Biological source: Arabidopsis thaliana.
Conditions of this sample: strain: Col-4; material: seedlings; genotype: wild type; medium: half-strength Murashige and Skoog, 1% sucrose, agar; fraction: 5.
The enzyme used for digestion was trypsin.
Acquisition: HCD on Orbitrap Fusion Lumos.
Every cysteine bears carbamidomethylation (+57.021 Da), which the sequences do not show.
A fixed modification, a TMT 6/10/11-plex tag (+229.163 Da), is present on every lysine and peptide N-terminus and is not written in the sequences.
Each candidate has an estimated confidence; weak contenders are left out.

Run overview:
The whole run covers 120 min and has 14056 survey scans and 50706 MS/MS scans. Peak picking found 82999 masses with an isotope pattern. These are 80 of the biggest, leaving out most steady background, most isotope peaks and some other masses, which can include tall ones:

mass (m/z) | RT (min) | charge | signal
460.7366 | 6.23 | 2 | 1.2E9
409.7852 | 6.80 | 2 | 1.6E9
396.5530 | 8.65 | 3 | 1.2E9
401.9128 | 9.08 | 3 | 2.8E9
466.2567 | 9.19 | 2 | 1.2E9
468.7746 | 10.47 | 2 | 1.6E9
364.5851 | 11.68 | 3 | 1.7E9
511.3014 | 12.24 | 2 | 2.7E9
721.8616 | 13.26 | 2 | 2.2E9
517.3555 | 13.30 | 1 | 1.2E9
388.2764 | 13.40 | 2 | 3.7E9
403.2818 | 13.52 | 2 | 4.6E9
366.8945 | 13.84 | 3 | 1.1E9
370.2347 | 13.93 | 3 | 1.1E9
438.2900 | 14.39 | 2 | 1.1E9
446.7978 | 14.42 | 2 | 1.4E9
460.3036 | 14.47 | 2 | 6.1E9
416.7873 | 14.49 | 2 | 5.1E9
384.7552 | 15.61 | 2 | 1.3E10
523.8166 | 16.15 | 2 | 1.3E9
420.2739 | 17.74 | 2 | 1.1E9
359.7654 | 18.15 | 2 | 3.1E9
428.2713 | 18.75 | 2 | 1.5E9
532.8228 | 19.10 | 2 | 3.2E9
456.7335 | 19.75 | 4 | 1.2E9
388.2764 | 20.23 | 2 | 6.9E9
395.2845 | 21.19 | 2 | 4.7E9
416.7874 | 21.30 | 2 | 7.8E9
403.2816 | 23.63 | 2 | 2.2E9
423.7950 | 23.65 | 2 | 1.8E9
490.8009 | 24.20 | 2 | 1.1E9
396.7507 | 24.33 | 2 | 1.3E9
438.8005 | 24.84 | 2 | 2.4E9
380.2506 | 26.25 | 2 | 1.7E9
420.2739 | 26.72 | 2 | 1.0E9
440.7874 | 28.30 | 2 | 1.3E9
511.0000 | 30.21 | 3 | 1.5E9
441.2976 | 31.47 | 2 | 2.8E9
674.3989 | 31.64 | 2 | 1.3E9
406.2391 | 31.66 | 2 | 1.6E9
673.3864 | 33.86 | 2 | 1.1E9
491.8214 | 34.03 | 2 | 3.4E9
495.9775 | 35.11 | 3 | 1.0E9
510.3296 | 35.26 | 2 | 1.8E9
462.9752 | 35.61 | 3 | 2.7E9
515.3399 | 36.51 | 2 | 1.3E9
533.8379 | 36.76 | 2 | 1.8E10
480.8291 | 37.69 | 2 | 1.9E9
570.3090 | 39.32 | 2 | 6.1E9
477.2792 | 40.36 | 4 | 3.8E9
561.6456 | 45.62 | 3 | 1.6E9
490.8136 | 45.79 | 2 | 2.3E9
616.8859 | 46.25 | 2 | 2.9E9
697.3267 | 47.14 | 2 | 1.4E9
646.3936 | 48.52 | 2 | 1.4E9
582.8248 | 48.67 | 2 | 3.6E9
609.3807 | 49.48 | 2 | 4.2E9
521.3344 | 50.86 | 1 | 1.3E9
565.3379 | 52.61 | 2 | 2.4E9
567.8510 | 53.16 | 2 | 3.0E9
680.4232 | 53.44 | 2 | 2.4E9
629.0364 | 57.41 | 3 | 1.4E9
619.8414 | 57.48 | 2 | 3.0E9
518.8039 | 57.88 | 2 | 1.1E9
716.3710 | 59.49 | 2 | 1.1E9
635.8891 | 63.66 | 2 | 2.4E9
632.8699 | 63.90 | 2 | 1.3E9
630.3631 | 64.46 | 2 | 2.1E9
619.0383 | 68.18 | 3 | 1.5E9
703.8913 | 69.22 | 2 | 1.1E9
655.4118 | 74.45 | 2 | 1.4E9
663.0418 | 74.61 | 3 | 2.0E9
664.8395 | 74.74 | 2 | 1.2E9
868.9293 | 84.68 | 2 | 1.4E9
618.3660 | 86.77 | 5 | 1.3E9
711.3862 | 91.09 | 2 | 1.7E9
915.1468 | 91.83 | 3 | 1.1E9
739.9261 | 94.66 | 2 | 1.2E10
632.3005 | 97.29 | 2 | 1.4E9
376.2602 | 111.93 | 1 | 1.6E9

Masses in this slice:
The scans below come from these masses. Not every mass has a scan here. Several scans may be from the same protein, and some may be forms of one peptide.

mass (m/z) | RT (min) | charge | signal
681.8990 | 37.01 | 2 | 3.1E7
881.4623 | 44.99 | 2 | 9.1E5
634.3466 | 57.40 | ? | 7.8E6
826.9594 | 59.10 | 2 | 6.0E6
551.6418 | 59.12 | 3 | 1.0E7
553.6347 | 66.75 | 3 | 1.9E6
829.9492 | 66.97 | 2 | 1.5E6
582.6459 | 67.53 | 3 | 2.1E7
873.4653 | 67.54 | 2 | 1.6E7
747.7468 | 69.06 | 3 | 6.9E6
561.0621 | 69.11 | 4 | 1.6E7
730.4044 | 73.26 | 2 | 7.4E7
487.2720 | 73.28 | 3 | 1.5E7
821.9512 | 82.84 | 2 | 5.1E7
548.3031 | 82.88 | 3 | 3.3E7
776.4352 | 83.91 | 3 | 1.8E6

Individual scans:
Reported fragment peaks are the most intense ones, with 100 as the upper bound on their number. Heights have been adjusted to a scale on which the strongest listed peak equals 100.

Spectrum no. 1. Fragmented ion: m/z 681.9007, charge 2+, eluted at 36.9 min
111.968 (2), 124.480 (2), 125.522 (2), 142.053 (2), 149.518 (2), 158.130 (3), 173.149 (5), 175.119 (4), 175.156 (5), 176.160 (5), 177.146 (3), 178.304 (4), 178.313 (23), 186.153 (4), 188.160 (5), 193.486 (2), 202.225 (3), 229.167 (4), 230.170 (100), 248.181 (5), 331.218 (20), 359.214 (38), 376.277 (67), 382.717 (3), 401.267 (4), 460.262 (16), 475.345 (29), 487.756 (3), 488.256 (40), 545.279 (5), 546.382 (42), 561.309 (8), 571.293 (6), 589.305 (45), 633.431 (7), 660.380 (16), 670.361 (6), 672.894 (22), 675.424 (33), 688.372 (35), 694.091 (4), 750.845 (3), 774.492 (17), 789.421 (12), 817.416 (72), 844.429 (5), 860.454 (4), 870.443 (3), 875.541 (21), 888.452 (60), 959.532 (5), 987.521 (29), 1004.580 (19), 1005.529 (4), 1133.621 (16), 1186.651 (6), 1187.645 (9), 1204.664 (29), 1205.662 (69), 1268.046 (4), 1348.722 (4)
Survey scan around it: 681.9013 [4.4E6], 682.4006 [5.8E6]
Hits:
#1 EETVEAVK, 99%
Annotated peaks:
376.277,y1+
475.345,y2+
546.382,y3+
675.424,y4+
774.492,y5+
875.541,y6+
1004.580,y7+
359.214,b1+
488.256,b2+
589.305,b3+
688.372,b4+
817.416,b5+
888.452,b6+
987.521,b7+
571.293,b3-H2O+
670.361,b4-H2O+
870.443,b6-H2O+
331.218,a1+
460.262,a2+
561.309,a3+
660.380,a4+
789.421,a5+
860.454,a6+
959.532,a7+
672.894,precursor-H2O++
230.170,tag ion

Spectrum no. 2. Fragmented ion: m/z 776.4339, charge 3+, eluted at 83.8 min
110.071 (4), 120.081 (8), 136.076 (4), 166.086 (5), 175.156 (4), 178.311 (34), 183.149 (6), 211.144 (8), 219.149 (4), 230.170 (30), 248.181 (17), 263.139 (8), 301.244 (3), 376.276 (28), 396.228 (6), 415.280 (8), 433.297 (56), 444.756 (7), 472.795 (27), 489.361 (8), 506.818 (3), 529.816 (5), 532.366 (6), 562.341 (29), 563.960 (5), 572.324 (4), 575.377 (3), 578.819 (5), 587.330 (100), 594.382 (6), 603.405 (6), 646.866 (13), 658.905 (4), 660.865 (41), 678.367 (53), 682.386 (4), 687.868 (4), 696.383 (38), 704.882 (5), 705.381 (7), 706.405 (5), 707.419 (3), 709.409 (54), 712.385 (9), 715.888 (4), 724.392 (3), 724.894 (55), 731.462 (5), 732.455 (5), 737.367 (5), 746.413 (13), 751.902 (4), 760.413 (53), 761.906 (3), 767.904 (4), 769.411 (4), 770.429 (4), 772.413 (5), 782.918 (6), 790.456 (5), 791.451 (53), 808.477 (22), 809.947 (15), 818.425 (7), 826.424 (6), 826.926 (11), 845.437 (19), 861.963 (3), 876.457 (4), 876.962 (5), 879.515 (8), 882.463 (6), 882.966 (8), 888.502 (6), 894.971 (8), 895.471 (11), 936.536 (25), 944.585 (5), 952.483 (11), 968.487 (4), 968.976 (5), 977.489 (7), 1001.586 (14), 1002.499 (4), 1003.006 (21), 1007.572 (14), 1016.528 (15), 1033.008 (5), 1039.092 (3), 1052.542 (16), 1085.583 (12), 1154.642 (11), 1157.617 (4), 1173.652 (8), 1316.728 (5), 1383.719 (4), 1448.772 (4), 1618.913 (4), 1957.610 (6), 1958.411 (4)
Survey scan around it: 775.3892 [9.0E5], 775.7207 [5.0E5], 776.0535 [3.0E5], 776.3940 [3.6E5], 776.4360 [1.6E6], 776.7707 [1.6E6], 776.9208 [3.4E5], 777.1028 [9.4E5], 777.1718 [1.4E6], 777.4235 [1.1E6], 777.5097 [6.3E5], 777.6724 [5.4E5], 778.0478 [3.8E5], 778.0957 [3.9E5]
Hits:
#1 KLEN(+0.98)NDFAGAVFEGK, 99%
Annotated peaks:
376.276,y1+
433.297,y2+
562.341,y3+
709.409,y4+
808.477,y5+
879.515,y6+
936.536,y7+
1007.572,y8+
1154.642,y9+
1383.719,y11+
415.280,b3++
944.585,b4+
472.795,b4++
529.816,b5++
1173.652,b6+
587.330,b6++
660.865,b7++
696.383,b8++
1448.772,b9+
724.894,b9++
760.413,b10++
809.947,b11++
791.451,y5-NH3+
396.228,y5-NH3++
578.819,b6-NH3++
687.868,b8-NH3++
715.888,b9-H2O++
751.902,b10-NH3++
770.429,precursor-H2O+++
120.081,Imm-F
230.170,tag ion

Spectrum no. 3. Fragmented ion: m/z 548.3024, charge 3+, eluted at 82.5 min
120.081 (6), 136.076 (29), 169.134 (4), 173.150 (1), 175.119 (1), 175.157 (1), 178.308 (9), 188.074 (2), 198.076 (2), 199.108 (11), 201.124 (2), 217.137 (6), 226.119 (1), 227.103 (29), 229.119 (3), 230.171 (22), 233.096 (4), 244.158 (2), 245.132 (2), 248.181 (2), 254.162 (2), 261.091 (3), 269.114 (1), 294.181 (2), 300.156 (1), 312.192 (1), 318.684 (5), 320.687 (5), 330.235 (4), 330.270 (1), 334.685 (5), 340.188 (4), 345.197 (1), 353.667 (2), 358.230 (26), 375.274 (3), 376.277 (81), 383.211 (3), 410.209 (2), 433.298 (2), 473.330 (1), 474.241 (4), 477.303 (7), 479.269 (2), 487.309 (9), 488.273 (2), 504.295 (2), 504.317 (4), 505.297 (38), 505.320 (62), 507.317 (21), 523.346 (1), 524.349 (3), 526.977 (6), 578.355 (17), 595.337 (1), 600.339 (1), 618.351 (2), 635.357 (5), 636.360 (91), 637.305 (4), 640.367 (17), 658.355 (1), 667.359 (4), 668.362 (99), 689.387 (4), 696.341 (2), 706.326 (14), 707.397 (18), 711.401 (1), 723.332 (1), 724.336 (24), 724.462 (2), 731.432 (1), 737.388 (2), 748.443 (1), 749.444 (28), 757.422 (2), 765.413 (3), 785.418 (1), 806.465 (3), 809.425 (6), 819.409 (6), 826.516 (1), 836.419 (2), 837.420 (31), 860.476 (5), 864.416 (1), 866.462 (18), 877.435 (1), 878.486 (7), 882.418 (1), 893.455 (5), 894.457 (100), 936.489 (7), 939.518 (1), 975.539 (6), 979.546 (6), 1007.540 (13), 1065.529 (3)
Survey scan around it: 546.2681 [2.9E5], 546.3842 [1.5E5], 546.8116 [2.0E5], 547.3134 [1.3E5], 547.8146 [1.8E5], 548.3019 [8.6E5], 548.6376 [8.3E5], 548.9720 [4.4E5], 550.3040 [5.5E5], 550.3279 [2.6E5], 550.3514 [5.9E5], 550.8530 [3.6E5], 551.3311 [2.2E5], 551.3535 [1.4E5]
Hits:
#1 QFYPEIMEK, 99%
Annotated peaks:
376.277,y1+
505.320,y2+
636.360,y3+
318.684,y3++
749.444,y4+
878.486,y5+
975.539,y6+
488.273,y6++
358.230,b1+
505.297,b2+
668.362,b3+
765.413,b4+
894.457,b5+
1007.540,b6+
487.309,y2-H2O+
244.158,y2-H2O++
618.351,y3-H2O+
731.432,y4-H2O+
860.476,y5-H2O+
479.269,y6-H2O++
877.435,b5-NH3+
330.235,a1+
477.303,a2+
640.367,a3+
866.462,a5+
979.546,a6+
199.108,int PE-CO
217.137,int IM-CO
227.103,int PE
233.096,int ME-CO
245.132,int IM
261.091,int ME
340.188,int PEI
120.081,Imm-F
136.076,Imm-Y
230.171,tag ion

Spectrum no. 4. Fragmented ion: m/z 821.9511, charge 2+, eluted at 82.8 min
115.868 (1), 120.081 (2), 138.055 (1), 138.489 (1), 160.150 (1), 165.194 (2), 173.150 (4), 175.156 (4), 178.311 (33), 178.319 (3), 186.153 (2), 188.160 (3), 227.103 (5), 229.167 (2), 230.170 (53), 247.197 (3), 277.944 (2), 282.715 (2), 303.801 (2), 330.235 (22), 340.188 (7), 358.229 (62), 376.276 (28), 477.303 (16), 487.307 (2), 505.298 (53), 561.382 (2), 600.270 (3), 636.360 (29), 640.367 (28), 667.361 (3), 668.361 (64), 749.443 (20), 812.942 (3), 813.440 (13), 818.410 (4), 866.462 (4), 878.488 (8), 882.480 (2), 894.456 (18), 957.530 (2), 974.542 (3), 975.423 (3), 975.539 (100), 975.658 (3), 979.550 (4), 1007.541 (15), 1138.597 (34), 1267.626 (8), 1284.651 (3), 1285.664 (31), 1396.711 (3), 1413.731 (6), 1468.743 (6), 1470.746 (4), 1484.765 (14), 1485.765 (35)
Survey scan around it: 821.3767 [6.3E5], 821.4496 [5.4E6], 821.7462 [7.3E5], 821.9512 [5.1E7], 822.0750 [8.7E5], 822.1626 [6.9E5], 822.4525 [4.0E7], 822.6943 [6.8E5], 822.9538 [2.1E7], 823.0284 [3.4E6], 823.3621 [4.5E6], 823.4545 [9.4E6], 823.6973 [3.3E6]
The same neutral mass as scan 3, at another charge and at about the same time. Recurring here: that scan's b3+, b5+, b6+, y1+, y3+, y4+, y5+ and y6+.
Hits:
#1 QFYPEIMEK, 99%
Annotated peaks:
376.276,y1+
636.360,y3+
749.443,y4+
878.488,y5+
975.539,y6+
1285.664,y8+
358.229,b1+
505.298,b2+
668.361,b3+
894.456,b5+
1007.541,b6+
1267.626,b8+
487.307,y2-H2O+
957.530,y6-H2O+
330.235,a1+
477.303,a2+
640.367,a3+
866.462,a5+
979.550,a6+
812.942,precursor-H2O++
813.440,precursor-NH3++
227.103,int PE
340.188,int PEI
600.270,int PEIME
120.081,Imm-F
230.170,tag ion

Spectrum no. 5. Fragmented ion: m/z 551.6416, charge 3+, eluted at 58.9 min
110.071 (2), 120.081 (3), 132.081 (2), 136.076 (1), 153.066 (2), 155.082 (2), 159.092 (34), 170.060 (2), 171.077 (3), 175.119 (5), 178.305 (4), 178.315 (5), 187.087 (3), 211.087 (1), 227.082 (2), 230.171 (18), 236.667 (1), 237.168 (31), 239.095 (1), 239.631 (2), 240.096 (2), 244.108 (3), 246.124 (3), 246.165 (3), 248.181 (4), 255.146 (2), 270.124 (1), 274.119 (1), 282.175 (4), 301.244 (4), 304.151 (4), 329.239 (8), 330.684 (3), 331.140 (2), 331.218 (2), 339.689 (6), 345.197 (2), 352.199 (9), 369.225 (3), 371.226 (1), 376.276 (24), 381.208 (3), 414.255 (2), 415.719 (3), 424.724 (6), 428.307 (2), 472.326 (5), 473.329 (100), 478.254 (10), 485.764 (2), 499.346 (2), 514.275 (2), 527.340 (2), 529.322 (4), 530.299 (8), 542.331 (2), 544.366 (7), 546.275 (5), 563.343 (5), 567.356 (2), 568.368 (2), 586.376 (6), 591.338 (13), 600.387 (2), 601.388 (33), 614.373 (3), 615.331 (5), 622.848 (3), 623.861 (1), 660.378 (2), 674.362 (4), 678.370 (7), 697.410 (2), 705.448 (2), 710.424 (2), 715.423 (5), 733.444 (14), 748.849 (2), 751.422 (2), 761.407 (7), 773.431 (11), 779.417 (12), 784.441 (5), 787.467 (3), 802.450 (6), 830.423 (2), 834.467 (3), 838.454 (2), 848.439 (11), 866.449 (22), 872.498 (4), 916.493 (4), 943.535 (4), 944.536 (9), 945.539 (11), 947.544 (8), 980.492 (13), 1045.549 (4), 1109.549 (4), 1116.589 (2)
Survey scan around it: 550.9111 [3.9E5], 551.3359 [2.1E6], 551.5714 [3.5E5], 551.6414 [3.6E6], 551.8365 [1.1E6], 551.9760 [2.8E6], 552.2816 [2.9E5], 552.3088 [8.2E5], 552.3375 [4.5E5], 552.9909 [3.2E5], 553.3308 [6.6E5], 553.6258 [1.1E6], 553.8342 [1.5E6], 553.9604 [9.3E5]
Hits:
#1 TM(+15.99)ISTSWGAPK, 99%
Annotated peaks:
376.276,y1+
473.329,y2+
237.168,y2++
544.366,y3+
601.388,y4+
787.467,y5+
331.218,b1+
478.254,b2+
591.338,b3+
678.370,b4+
779.417,b5+
866.449,b6+
1109.549,b8+
527.340,y3-NH3+
1045.549,y8-NH3+
414.255,b2-CH4SO+
614.373,b4-CH4SO+
715.423,b5-CH4SO+
761.407,b5-H2O+
802.450,b6-CH4SO+
848.439,b6-H2O+
1116.589,b9-CH4SO+
563.343,a3+
751.422,a5+
838.454,a6+
244.108,int WG
246.124,int SW-CO
274.119,int SW
331.140,int SWG
159.092,Imm-W
230.171,tag ion

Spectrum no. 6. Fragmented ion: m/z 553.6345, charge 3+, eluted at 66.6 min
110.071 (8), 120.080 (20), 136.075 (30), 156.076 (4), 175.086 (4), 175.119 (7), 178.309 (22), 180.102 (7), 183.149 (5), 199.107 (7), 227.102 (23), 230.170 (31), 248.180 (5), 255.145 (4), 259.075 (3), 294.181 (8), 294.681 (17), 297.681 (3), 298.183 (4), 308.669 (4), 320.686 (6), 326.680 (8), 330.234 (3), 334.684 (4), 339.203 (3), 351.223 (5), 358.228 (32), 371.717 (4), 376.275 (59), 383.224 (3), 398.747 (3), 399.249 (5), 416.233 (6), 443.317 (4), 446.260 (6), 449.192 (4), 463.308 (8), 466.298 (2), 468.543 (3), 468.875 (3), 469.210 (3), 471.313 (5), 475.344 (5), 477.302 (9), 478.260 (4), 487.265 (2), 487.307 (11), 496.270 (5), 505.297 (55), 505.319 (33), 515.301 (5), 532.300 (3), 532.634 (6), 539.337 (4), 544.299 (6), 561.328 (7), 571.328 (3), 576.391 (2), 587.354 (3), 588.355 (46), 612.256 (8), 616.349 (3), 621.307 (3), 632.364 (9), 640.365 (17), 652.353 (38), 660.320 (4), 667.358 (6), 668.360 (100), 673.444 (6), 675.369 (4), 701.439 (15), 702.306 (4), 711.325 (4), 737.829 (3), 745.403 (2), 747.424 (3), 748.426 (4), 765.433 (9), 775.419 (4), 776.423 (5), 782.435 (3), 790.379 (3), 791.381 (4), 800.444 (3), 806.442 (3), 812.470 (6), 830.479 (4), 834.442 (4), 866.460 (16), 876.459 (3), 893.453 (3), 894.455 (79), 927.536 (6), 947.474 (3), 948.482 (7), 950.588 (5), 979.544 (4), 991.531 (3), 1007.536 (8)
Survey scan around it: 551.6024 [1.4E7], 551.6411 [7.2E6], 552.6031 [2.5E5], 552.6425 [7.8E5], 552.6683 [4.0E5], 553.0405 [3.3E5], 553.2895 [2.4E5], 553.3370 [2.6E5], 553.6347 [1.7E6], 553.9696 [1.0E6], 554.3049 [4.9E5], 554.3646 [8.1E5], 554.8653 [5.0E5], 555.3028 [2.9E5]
Relative to scan 4, the neutral mass is about 15.99 Da heavier. The peaks in common include that scan's b1+, b2+, b3+, b5+, b6+ and y1+. Shifted by that mass: scan 4's y3+ to 652.353, y4+ to 765.433, y6+ to 991.531.
Hits:
#1 QFYPEIM(+15.99)EK, 99%
Annotated peaks:
376.275,y1+
505.319,y2+
652.353,y3+
326.680,y3++
765.433,y4+
383.224,y4++
991.531,y6+
496.270,y6++
358.228,b1+
505.297,b2+
668.360,b3+
894.455,b5+
1007.536,b6+
487.307,y2-H2O+
588.355,y3-CH4SO+
294.681,y3-CH4SO++
701.439,y4-CH4SO+
747.424,y4-H2O+
351.223,y4-CH4SO++
830.479,y5-CH4SO+
927.536,y6-CH4SO+
487.265,y6-H2O++
330.234,a1+
477.302,a2+
640.365,a3+
866.460,a5+
979.544,a6+
532.300,precursor-CH4SO+++
199.107,int PE-CO
227.102,int PE
120.080,Imm-F
136.075,Imm-Y
230.170,tag ion

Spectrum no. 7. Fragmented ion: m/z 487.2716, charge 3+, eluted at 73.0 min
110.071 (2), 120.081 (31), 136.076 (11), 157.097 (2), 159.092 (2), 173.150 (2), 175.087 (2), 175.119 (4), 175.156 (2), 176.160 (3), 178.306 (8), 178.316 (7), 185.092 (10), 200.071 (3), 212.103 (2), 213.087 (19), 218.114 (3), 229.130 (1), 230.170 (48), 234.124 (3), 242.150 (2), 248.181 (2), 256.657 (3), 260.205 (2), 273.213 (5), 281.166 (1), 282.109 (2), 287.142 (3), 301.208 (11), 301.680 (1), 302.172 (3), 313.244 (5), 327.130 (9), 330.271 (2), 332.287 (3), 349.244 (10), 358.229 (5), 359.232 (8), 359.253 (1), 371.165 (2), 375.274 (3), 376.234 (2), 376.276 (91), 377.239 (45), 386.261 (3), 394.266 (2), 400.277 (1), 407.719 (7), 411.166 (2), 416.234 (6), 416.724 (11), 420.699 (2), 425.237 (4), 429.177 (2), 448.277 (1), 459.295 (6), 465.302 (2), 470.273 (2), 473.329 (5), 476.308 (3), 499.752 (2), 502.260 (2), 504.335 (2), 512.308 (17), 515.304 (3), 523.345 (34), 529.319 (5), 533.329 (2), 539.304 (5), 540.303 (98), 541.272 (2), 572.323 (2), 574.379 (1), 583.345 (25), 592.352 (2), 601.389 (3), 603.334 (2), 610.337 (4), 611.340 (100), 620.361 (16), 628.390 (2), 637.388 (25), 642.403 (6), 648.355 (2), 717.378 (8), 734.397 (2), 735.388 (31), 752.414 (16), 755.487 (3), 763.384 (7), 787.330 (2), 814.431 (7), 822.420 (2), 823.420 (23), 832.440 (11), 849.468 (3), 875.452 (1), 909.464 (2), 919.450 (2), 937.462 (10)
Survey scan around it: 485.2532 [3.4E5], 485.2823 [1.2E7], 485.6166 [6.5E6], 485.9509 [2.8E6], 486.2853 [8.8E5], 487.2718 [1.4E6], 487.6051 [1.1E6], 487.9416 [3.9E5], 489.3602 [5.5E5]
Hits:
#1 FYAPDNFK, 99%
Annotated peaks:
376.276,y1+
523.345,y2+
637.388,y3+
752.414,y4+
849.468,y5+
425.237,y5++
377.239,b1+
540.303,b2+
611.340,b3+
823.420,b5+
937.462,b6+
359.253,y1-NH3+
620.361,y3-NH3+
735.388,y4-NH3+
832.440,y5-NH3+
416.234,y5-H2O++
416.724,y5-NH3++
919.450,b6-H2O+
349.244,a1+
512.308,a2+
583.345,a3+
909.464,a6+
185.092,int PD-CO
213.087,int PD
327.130,int PDN
120.081,Imm-F
136.076,Imm-Y
230.170,tag ion

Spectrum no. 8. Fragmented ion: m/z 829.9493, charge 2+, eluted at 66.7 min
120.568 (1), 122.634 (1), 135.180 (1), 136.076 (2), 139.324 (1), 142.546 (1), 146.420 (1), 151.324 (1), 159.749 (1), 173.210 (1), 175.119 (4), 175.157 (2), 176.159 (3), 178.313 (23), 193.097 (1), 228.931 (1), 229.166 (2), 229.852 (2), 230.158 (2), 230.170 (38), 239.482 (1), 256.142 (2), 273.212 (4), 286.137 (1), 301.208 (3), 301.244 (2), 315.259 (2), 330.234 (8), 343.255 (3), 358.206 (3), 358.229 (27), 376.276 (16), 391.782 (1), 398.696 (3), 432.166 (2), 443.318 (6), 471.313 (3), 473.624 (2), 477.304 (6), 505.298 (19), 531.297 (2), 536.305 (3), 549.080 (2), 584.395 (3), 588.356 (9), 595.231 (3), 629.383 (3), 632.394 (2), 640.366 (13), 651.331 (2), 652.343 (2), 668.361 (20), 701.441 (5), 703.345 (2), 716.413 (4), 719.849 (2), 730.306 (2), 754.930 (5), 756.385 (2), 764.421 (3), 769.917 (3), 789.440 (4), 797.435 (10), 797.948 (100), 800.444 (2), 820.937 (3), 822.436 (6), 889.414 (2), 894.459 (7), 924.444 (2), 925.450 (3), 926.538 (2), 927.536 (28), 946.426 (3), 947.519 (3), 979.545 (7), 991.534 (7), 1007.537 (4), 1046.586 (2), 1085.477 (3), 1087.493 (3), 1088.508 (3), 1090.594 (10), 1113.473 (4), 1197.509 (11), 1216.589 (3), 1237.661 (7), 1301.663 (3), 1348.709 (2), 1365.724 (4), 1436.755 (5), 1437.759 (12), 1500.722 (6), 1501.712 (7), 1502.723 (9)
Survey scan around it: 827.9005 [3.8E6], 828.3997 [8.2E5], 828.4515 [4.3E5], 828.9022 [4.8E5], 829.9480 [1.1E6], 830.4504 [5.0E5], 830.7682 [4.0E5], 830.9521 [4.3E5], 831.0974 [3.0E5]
The same neutral mass as scan 6, at another charge and at about the same time. The peaks in common include that scan's b1+, b2+, b3+, b5+, b6+, y1+ and y6+.
Hits:
#1 QFYPEIM(+15.99)EK, 98%
Annotated peaks:
376.276,y1+
991.534,y6+
1301.663,y8+
651.331,y8++
358.229,b1+
505.298,b2+
668.361,b3+
894.459,b5+
1007.537,b6+
588.356,y3-CH4SO+
701.441,y4-CH4SO+
927.536,y6-CH4SO+
1090.594,y7-CH4SO+
1237.661,y8-CH4SO+
330.234,a1+
477.304,a2+
640.366,a3+
979.545,a6+
797.948,precursor-CH4SO++
820.937,precursor-H2O++
136.076,Imm-Y
230.170,tag ion

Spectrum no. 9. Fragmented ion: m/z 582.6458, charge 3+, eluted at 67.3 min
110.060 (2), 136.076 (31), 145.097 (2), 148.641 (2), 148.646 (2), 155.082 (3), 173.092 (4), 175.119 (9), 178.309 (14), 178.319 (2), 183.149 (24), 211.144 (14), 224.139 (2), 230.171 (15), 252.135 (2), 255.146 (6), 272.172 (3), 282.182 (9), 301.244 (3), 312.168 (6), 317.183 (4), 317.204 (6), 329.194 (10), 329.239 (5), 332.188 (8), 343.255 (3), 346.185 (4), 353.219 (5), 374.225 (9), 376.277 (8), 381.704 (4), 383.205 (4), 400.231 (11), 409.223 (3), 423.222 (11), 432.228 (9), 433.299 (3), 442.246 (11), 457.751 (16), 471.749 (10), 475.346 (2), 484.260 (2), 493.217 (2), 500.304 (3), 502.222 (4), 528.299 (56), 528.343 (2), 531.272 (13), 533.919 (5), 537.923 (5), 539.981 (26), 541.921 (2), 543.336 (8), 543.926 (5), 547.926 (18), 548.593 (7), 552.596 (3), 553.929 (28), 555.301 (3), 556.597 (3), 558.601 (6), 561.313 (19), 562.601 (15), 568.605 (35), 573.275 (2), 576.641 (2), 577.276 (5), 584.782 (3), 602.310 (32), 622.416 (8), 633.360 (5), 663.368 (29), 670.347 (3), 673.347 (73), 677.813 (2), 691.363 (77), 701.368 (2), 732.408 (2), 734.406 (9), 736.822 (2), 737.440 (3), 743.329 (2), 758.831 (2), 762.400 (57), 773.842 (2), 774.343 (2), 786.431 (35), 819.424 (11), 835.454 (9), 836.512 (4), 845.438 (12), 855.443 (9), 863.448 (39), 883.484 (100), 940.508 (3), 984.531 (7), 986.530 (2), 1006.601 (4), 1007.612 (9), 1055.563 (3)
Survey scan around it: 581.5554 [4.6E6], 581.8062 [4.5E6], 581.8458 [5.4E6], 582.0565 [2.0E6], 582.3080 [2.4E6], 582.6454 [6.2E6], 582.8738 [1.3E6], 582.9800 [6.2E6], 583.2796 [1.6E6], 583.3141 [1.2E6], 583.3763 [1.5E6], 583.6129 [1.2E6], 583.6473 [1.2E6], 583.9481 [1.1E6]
Hits:
#1 SGPGYATPLAAMAGPR, 99%
Annotated peaks:
175.119,y1+
272.172,y2+
329.194,y3+
400.231,y4+
531.272,y5+
602.310,y6+
673.347,y7+
786.431,y8+
883.484,y9+
442.246,y9++
984.531,y10+
1055.563,y11+
317.204,b1+
374.225,b2+
528.299,b4+
691.363,b5+
762.400,b6+
863.448,b7+
255.146,y2-NH3+
312.168,y3-NH3+
383.205,y4-NH3+
484.260,y10-NH3++
845.438,b7-H2O+
500.304,a4+
663.368,a5+
734.406,a6+
835.454,a7+
576.641,precursor-H2O+++
145.097,int AT-CO
155.082,int GP
173.092,int AT
183.149,int PL-CO
211.144,int PL
282.182,int PLA
353.219,int PLAA
555.301,int PLAAMA
136.076,Imm-Y
230.171,tag ion

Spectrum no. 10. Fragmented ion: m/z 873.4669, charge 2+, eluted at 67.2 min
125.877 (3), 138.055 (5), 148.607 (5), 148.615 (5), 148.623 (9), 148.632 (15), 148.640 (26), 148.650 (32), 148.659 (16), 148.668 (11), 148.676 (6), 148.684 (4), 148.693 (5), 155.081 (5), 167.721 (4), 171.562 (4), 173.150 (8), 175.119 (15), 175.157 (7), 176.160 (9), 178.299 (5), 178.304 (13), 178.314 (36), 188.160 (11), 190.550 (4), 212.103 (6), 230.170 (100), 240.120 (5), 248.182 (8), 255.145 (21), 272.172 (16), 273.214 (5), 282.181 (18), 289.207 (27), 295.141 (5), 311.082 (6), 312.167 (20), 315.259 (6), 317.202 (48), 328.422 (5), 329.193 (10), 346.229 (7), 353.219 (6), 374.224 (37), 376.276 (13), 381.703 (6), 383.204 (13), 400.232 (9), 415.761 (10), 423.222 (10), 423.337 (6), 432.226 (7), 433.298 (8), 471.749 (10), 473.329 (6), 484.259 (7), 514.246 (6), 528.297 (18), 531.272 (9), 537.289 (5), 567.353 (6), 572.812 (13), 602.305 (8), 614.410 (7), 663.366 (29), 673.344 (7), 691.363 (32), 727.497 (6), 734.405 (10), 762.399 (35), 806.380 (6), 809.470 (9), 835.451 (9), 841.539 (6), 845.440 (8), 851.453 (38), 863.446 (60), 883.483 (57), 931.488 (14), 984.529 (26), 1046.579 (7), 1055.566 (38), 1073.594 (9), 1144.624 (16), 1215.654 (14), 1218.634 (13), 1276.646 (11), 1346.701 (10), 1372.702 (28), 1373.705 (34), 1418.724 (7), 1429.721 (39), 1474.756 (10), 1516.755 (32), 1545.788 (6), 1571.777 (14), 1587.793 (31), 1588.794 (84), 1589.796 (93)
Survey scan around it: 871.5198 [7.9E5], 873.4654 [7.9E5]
The same neutral mass as scan 9, in a different charge state and at about the same time. Recurring here: that scan's y3+, y4+, y5+, y6+, y7+, y9+, y10+ and y11+.
Hits:
#1 SGPGYATPLAAMAGPR, 99%
Annotated peaks:
175.119,y1+
272.172,y2+
329.193,y3+
400.232,y4+
531.272,y5+
602.305,y6+
673.344,y7+
883.483,y9+
984.529,y10+
1055.566,y11+
1218.634,y12+
1372.702,y14+
1429.721,y15+
317.202,b1+
374.224,b2+
528.297,b4+
691.363,b5+
762.399,b6+
863.446,b7+
1073.594,b9+
1144.624,b10+
1215.654,b11+
1346.701,b12+
1474.756,b14+
255.145,y2-NH3+
312.167,y3-NH3+
383.204,y4-NH3+
514.246,y5-NH3+
484.259,y10-NH3++
845.440,b7-H2O+
289.207,a1+
346.229,a2+
663.366,a5+
734.405,a6+
835.451,a7+
155.081,int GP
212.103,int GPG
282.181,int PLA
353.219,int PLAA
230.170,tag ion
1373.705,y14+ isotope

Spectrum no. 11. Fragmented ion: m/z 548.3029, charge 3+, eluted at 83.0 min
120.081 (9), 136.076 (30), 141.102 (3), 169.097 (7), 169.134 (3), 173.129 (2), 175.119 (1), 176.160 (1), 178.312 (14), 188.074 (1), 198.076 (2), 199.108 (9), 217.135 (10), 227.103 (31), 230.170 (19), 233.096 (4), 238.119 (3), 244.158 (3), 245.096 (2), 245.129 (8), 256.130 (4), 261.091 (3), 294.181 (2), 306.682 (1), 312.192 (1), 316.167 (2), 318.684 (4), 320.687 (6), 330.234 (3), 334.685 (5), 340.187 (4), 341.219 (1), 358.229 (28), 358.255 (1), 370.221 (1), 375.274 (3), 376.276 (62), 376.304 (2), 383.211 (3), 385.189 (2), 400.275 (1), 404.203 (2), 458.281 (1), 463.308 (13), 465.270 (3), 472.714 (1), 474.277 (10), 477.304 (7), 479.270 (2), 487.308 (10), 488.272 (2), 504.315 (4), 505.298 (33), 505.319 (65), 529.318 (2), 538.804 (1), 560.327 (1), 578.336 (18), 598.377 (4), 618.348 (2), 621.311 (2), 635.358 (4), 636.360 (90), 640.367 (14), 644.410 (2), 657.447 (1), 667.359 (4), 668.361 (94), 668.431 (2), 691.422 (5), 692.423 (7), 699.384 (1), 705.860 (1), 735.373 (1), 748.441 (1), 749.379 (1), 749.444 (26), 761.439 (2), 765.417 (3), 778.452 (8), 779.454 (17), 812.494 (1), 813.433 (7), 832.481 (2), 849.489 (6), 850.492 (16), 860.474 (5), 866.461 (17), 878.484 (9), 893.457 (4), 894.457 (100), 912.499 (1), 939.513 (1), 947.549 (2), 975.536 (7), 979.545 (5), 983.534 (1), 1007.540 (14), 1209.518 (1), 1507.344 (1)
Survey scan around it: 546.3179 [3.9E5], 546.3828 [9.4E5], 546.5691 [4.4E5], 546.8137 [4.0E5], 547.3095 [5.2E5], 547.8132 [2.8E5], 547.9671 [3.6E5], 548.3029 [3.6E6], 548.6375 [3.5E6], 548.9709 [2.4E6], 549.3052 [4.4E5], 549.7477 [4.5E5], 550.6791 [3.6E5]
Same neutral mass as scan 4, at another charge and at about the same time. Shared peaks include scan 4's b3+, b5+, b6+, y1+, y3+, y4+, y5+ and y6+.
Hits:
#1 QFYPEIMEK, 99%
Annotated peaks:
376.276,y1+
505.319,y2+
636.360,y3+
318.684,y3++
749.444,y4+
878.484,y5+
975.536,y6+
488.272,y6++
358.229,b1+
505.298,b2+
668.361,b3+
765.417,b4+
894.457,b5+
1007.540,b6+
487.308,y2-H2O+
244.158,y2-H2O++
618.348,y3-H2O+
860.474,y5-H2O+
479.270,y6-H2O++
330.234,a1+
477.304,a2+
640.367,a3+
866.461,a5+
979.545,a6+
199.108,int PE-CO
227.103,int PE
233.096,int ME-CO
261.091,int ME
340.187,int PEI
120.081,Imm-F
136.076,Imm-Y
230.170,tag ion

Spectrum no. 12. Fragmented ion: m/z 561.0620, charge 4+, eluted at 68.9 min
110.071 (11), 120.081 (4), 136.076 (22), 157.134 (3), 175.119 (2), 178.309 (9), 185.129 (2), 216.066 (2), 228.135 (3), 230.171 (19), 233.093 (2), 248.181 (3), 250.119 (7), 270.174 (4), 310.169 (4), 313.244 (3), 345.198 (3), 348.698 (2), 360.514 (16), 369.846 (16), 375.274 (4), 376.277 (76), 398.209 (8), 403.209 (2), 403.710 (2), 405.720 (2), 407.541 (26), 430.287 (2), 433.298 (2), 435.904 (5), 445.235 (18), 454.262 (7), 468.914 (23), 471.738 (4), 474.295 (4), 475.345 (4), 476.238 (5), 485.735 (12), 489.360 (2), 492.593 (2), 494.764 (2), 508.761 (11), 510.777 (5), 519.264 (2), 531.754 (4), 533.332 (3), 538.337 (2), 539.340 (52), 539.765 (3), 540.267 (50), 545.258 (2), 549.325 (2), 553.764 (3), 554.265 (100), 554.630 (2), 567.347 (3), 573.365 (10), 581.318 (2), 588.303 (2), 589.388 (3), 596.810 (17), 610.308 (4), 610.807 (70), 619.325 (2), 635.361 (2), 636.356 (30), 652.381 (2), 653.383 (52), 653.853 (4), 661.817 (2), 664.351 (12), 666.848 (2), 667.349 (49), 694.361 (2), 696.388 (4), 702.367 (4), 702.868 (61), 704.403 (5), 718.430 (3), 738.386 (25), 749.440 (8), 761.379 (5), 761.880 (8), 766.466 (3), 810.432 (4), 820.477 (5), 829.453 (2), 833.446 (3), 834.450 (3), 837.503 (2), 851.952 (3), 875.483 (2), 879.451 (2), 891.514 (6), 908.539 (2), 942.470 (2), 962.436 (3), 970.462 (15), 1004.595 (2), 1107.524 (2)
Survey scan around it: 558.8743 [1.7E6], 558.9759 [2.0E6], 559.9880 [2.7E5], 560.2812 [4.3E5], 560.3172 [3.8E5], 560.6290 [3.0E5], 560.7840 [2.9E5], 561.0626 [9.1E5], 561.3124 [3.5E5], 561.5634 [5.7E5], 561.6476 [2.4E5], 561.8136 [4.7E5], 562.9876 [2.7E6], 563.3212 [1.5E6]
Hits:
#1 SHLENCHLLAAINYK, 99%
Annotated peaks:
376.277,y1+
539.340,y2+
270.174,y2++
653.383,y3+
766.466,y4+
837.503,y5+
908.539,y6+
454.262,b2+
567.347,b3+
696.388,b4+
348.698,b4++
810.432,b5+
405.720,b5++
970.462,b6+
485.735,b6++
1107.524,b7+
554.265,b7++
369.846,b7+++
610.807,b8++
407.541,b8+++
667.349,b9++
445.235,b9+++
702.868,b10++
468.914,b10+++
738.386,b11++
492.593,b11+++
851.952,b13++
636.356,y3-NH3+
749.440,y4-NH3+
820.477,y5-NH3+
891.514,y6-NH3+
1004.595,y7-NH3+
545.258,b7-H2O++
694.361,b10-NH3++
942.470,a6+
157.134,int LA-CO
185.129,int LA
228.135,int IN
110.071,Imm-H
136.076,Imm-Y
230.171,tag ion

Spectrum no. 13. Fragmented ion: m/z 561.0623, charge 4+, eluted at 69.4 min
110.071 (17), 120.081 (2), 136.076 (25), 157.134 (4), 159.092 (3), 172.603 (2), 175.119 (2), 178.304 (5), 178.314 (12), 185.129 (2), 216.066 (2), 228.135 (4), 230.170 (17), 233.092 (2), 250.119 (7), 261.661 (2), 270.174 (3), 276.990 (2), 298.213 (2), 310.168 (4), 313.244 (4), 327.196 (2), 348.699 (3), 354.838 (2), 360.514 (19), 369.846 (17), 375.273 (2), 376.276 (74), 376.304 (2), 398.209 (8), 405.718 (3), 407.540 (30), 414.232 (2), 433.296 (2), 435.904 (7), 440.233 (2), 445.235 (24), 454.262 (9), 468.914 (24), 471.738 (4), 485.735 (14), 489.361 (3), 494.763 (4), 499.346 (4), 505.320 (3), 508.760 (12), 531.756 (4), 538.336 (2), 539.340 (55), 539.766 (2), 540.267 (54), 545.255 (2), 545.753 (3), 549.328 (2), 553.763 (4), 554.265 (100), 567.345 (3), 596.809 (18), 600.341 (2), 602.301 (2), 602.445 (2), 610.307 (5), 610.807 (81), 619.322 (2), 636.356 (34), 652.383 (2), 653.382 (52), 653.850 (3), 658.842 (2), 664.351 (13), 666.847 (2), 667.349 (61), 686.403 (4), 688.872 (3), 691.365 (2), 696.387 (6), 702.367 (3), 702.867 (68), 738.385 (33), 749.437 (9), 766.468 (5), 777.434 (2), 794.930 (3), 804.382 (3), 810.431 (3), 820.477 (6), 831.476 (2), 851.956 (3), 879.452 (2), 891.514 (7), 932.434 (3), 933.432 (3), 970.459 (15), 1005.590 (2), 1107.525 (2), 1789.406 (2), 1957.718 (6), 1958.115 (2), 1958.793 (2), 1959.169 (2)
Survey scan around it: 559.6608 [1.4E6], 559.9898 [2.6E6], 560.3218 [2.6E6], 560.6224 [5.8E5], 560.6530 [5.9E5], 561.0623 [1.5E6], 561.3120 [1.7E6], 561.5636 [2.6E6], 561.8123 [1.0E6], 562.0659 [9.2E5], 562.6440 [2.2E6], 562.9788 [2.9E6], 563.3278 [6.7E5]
The same precursor as scan 12. Recurring here: scan 12's b10+++, b11++, b13++, y1+, y2+, y2++, y3+ and y4+.
Hits:
#1 SHLENCHLLAAINYK, 99%
Annotated peaks:
376.276,y1+
539.340,y2+
270.174,y2++
653.382,y3+
327.196,y3++
766.468,y4+
454.262,b2+
567.345,b3+
696.387,b4+
348.699,b4++
810.431,b5+
405.718,b5++
970.459,b6+
485.735,b6++
1107.525,b7+
554.265,b7++
369.846,b7+++
610.807,b8++
407.540,b8+++
667.349,b9++
445.235,b9+++
702.867,b10++
468.914,b10+++
738.385,b11++
794.930,b12++
851.956,b13++
261.661,y2-NH3++
636.356,y3-NH3+
749.437,y4-NH3+
820.477,y5-NH3+
891.514,y6-NH3+
545.255,b7-H2O++
545.753,b7-NH3++
658.842,b9-NH3++
157.134,int LA-CO
185.129,int LA
228.135,int IN
298.213,int LLA
110.071,Imm-H
136.076,Imm-Y
230.170,tag ion

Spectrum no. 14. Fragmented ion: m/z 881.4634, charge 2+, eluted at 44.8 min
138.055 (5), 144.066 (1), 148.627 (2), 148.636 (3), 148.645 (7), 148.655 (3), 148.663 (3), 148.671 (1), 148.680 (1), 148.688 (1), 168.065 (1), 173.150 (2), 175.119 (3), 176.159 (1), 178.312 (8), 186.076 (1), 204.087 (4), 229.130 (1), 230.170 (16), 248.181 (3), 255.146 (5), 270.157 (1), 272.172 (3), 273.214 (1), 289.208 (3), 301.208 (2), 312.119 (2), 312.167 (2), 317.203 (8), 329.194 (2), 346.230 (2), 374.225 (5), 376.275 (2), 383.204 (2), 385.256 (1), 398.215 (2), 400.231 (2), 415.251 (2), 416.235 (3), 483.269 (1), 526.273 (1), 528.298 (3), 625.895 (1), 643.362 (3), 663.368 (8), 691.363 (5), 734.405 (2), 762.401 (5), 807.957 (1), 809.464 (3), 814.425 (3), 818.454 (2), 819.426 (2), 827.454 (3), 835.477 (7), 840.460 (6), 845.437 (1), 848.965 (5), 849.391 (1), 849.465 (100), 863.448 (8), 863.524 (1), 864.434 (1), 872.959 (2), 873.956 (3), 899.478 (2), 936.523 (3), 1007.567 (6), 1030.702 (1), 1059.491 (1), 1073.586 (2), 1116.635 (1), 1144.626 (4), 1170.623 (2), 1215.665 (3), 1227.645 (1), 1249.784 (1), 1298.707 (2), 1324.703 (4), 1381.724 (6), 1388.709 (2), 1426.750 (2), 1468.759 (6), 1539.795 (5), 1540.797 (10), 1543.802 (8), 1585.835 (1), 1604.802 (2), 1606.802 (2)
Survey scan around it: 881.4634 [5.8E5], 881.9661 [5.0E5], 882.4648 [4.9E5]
Relative to scan 10, the neutral mass is about 15.99 Da heavier. Recurring here: that scan's b7+, b9+, b10+, b11+, y1+, y2+, y3+ and y4+. Shifted by that mass: scan 10's y9+ to 899.478, y14+ to 1388.709.
Hits:
#1 SGPGYATPLAAM(+15.99)AGPR, 99%
Annotated peaks:
175.119,y1+
272.172,y2+
329.194,y3+
400.231,y4+
899.478,y9+
1388.709,y14+
317.203,b1+
374.225,b2+
528.298,b4+
691.363,b5+
762.401,b6+
863.448,b7+
1073.586,b9+
1144.626,b10+
1215.665,b11+
255.146,y2-NH3+
312.167,y3-NH3+
383.204,y4-NH3+
483.269,y5-CH4SO+
835.477,y9-CH4SO+
936.523,y10-CH4SO+
1007.567,y11-CH4SO+
1170.623,y12-CH4SO+
1227.645,y13-CH4SO+
1324.703,y14-CH4SO+
1381.724,y15-CH4SO+
845.437,b7-H2O+
1426.750,b14-CH4SO+
289.208,a1+
346.230,a2+
663.368,a5+
734.405,a6+
849.465,precursor-CH4SO++
230.170,tag ion

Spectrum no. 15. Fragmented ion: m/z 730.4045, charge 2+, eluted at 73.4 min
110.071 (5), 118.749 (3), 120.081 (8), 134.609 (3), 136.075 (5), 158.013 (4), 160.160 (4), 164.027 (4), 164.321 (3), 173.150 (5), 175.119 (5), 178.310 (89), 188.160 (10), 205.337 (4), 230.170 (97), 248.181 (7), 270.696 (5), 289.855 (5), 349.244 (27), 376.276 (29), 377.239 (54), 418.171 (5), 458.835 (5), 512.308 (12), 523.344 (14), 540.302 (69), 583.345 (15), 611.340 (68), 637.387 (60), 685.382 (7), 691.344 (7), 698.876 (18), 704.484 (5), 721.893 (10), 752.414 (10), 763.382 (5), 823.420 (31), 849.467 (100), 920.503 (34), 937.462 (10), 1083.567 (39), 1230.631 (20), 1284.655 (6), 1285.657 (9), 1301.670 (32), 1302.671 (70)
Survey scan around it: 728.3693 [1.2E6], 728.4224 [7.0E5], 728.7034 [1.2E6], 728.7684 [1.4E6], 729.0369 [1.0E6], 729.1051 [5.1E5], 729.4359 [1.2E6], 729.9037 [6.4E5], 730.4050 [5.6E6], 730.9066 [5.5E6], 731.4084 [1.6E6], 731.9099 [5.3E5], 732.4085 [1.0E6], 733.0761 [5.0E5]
The same neutral mass as scan 7, in a different charge state and at about the same time. Shared peaks include that scan's b3+, b5+, b6+, y1+, y2+, y3+, y4+ and y5+.
Hits:
#1 FYAPDNFK, 99%
Annotated peaks:
376.276,y1+
523.344,y2+
637.387,y3+
752.414,y4+
849.467,y5+
920.503,y6+
1083.567,y7+
377.239,b1+
540.302,b2+
611.340,b3+
823.420,b5+
937.462,b6+
349.244,a1+
512.308,a2+
583.345,a3+
721.893,precursor-NH3++
120.081,Imm-F
136.075,Imm-Y
230.170,tag ion

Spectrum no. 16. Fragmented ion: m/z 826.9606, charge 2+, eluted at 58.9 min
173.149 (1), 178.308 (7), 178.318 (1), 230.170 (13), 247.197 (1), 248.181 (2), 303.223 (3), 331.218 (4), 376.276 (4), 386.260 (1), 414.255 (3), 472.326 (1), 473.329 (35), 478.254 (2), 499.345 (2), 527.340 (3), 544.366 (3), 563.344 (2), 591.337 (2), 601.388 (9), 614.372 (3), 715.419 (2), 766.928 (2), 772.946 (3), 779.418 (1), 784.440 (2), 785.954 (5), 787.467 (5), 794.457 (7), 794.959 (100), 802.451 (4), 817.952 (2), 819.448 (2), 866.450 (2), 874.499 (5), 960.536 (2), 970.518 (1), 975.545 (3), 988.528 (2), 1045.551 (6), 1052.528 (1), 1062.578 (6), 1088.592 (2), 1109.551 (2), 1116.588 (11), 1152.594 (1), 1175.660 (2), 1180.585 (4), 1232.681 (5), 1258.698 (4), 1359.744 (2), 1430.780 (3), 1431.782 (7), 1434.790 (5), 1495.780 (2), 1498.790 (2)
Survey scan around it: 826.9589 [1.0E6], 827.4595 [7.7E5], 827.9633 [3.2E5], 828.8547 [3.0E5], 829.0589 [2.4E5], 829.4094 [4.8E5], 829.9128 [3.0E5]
The same neutral mass as scan 5, at another charge and at about the same time. Shared peaks include that scan's b5+, b6+, b8+, y1+, y2+, y3+, y4+ and y5+.
Hits:
#1 TM(+15.99)ISTSWGAPK, 99%
Annotated peaks:
376.276,y1+
473.329,y2+
544.366,y3+
601.388,y4+
787.467,y5+
874.499,y6+
975.545,y7+
1062.578,y8+
1175.660,y9+
331.218,b1+
478.254,b2+
591.337,b3+
779.418,b5+
866.450,b6+
1052.528,b7+
1109.551,b8+
1180.585,b9+
527.340,y3-NH3+
1045.551,y8-NH3+
1258.698,y10-CH4SO+
414.255,b2-CH4SO+
614.372,b4-CH4SO+
715.419,b5-CH4SO+
802.451,b6-CH4SO+
988.528,b7-CH4SO+
1116.588,b9-CH4SO+
303.223,a1+
563.344,a3+
1152.594,a9+
794.959,precursor-CH4SO++
817.952,precursor-H2O++
230.170,tag ion

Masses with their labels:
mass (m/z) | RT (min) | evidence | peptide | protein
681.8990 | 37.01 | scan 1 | EETVEAVK | RPL10
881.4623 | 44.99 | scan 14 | SGPGYATPLAAM(+15.99)AGPR | SBP2
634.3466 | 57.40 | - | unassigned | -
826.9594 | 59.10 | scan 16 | TM(+15.99)ISTSWGAPK | SBP2 (or a close relative)
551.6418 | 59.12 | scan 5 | TM(+15.99)ISTSWGAPK | SBP2 (or a close relative)
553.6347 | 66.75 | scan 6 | QFYPEIM(+15.99)EK | SBP2 (or a close relative)
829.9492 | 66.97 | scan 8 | QFYPEIM(+15.99)EK | SBP2 (or a close relative)
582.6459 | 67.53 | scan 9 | SGPGYATPLAAMAGPR | SBP2
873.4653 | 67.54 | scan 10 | SGPGYATPLAAMAGPR | SBP2
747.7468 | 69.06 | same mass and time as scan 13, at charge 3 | SHLENCHLLAAINYK | RPL10
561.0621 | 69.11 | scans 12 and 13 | SHLENCHLLAAINYK | RPL10
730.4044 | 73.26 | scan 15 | FYAPDNFK | RPL10
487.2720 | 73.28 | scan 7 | FYAPDNFK | RPL10
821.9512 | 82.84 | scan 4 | QFYPEIMEK | SBP2 (or a close relative)
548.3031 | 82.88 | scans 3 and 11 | QFYPEIMEK | SBP2 (or a close relative)
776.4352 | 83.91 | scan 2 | KLEN(+0.98)NDFAGAVFEGK | RPL10

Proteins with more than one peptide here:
- Scans 1, 2, 7, 12, 13 and 15: 4 peptides of Large ribosomal subunit protein uL10c (RPL10, Q9FY50). These scans cover residues 49-71 and 144-166 of its 220 residues.
- Scans 3, 4, 5, 6, 8, 9, 10, 11, 14 and 16: 3 peptides of Selenium-binding protein 2 (SBP2, Q93WN0). These scans cover residues 22-37, 212-222 and 427-435 of its 487 residues. 2 of the peptides could also come from a close relative.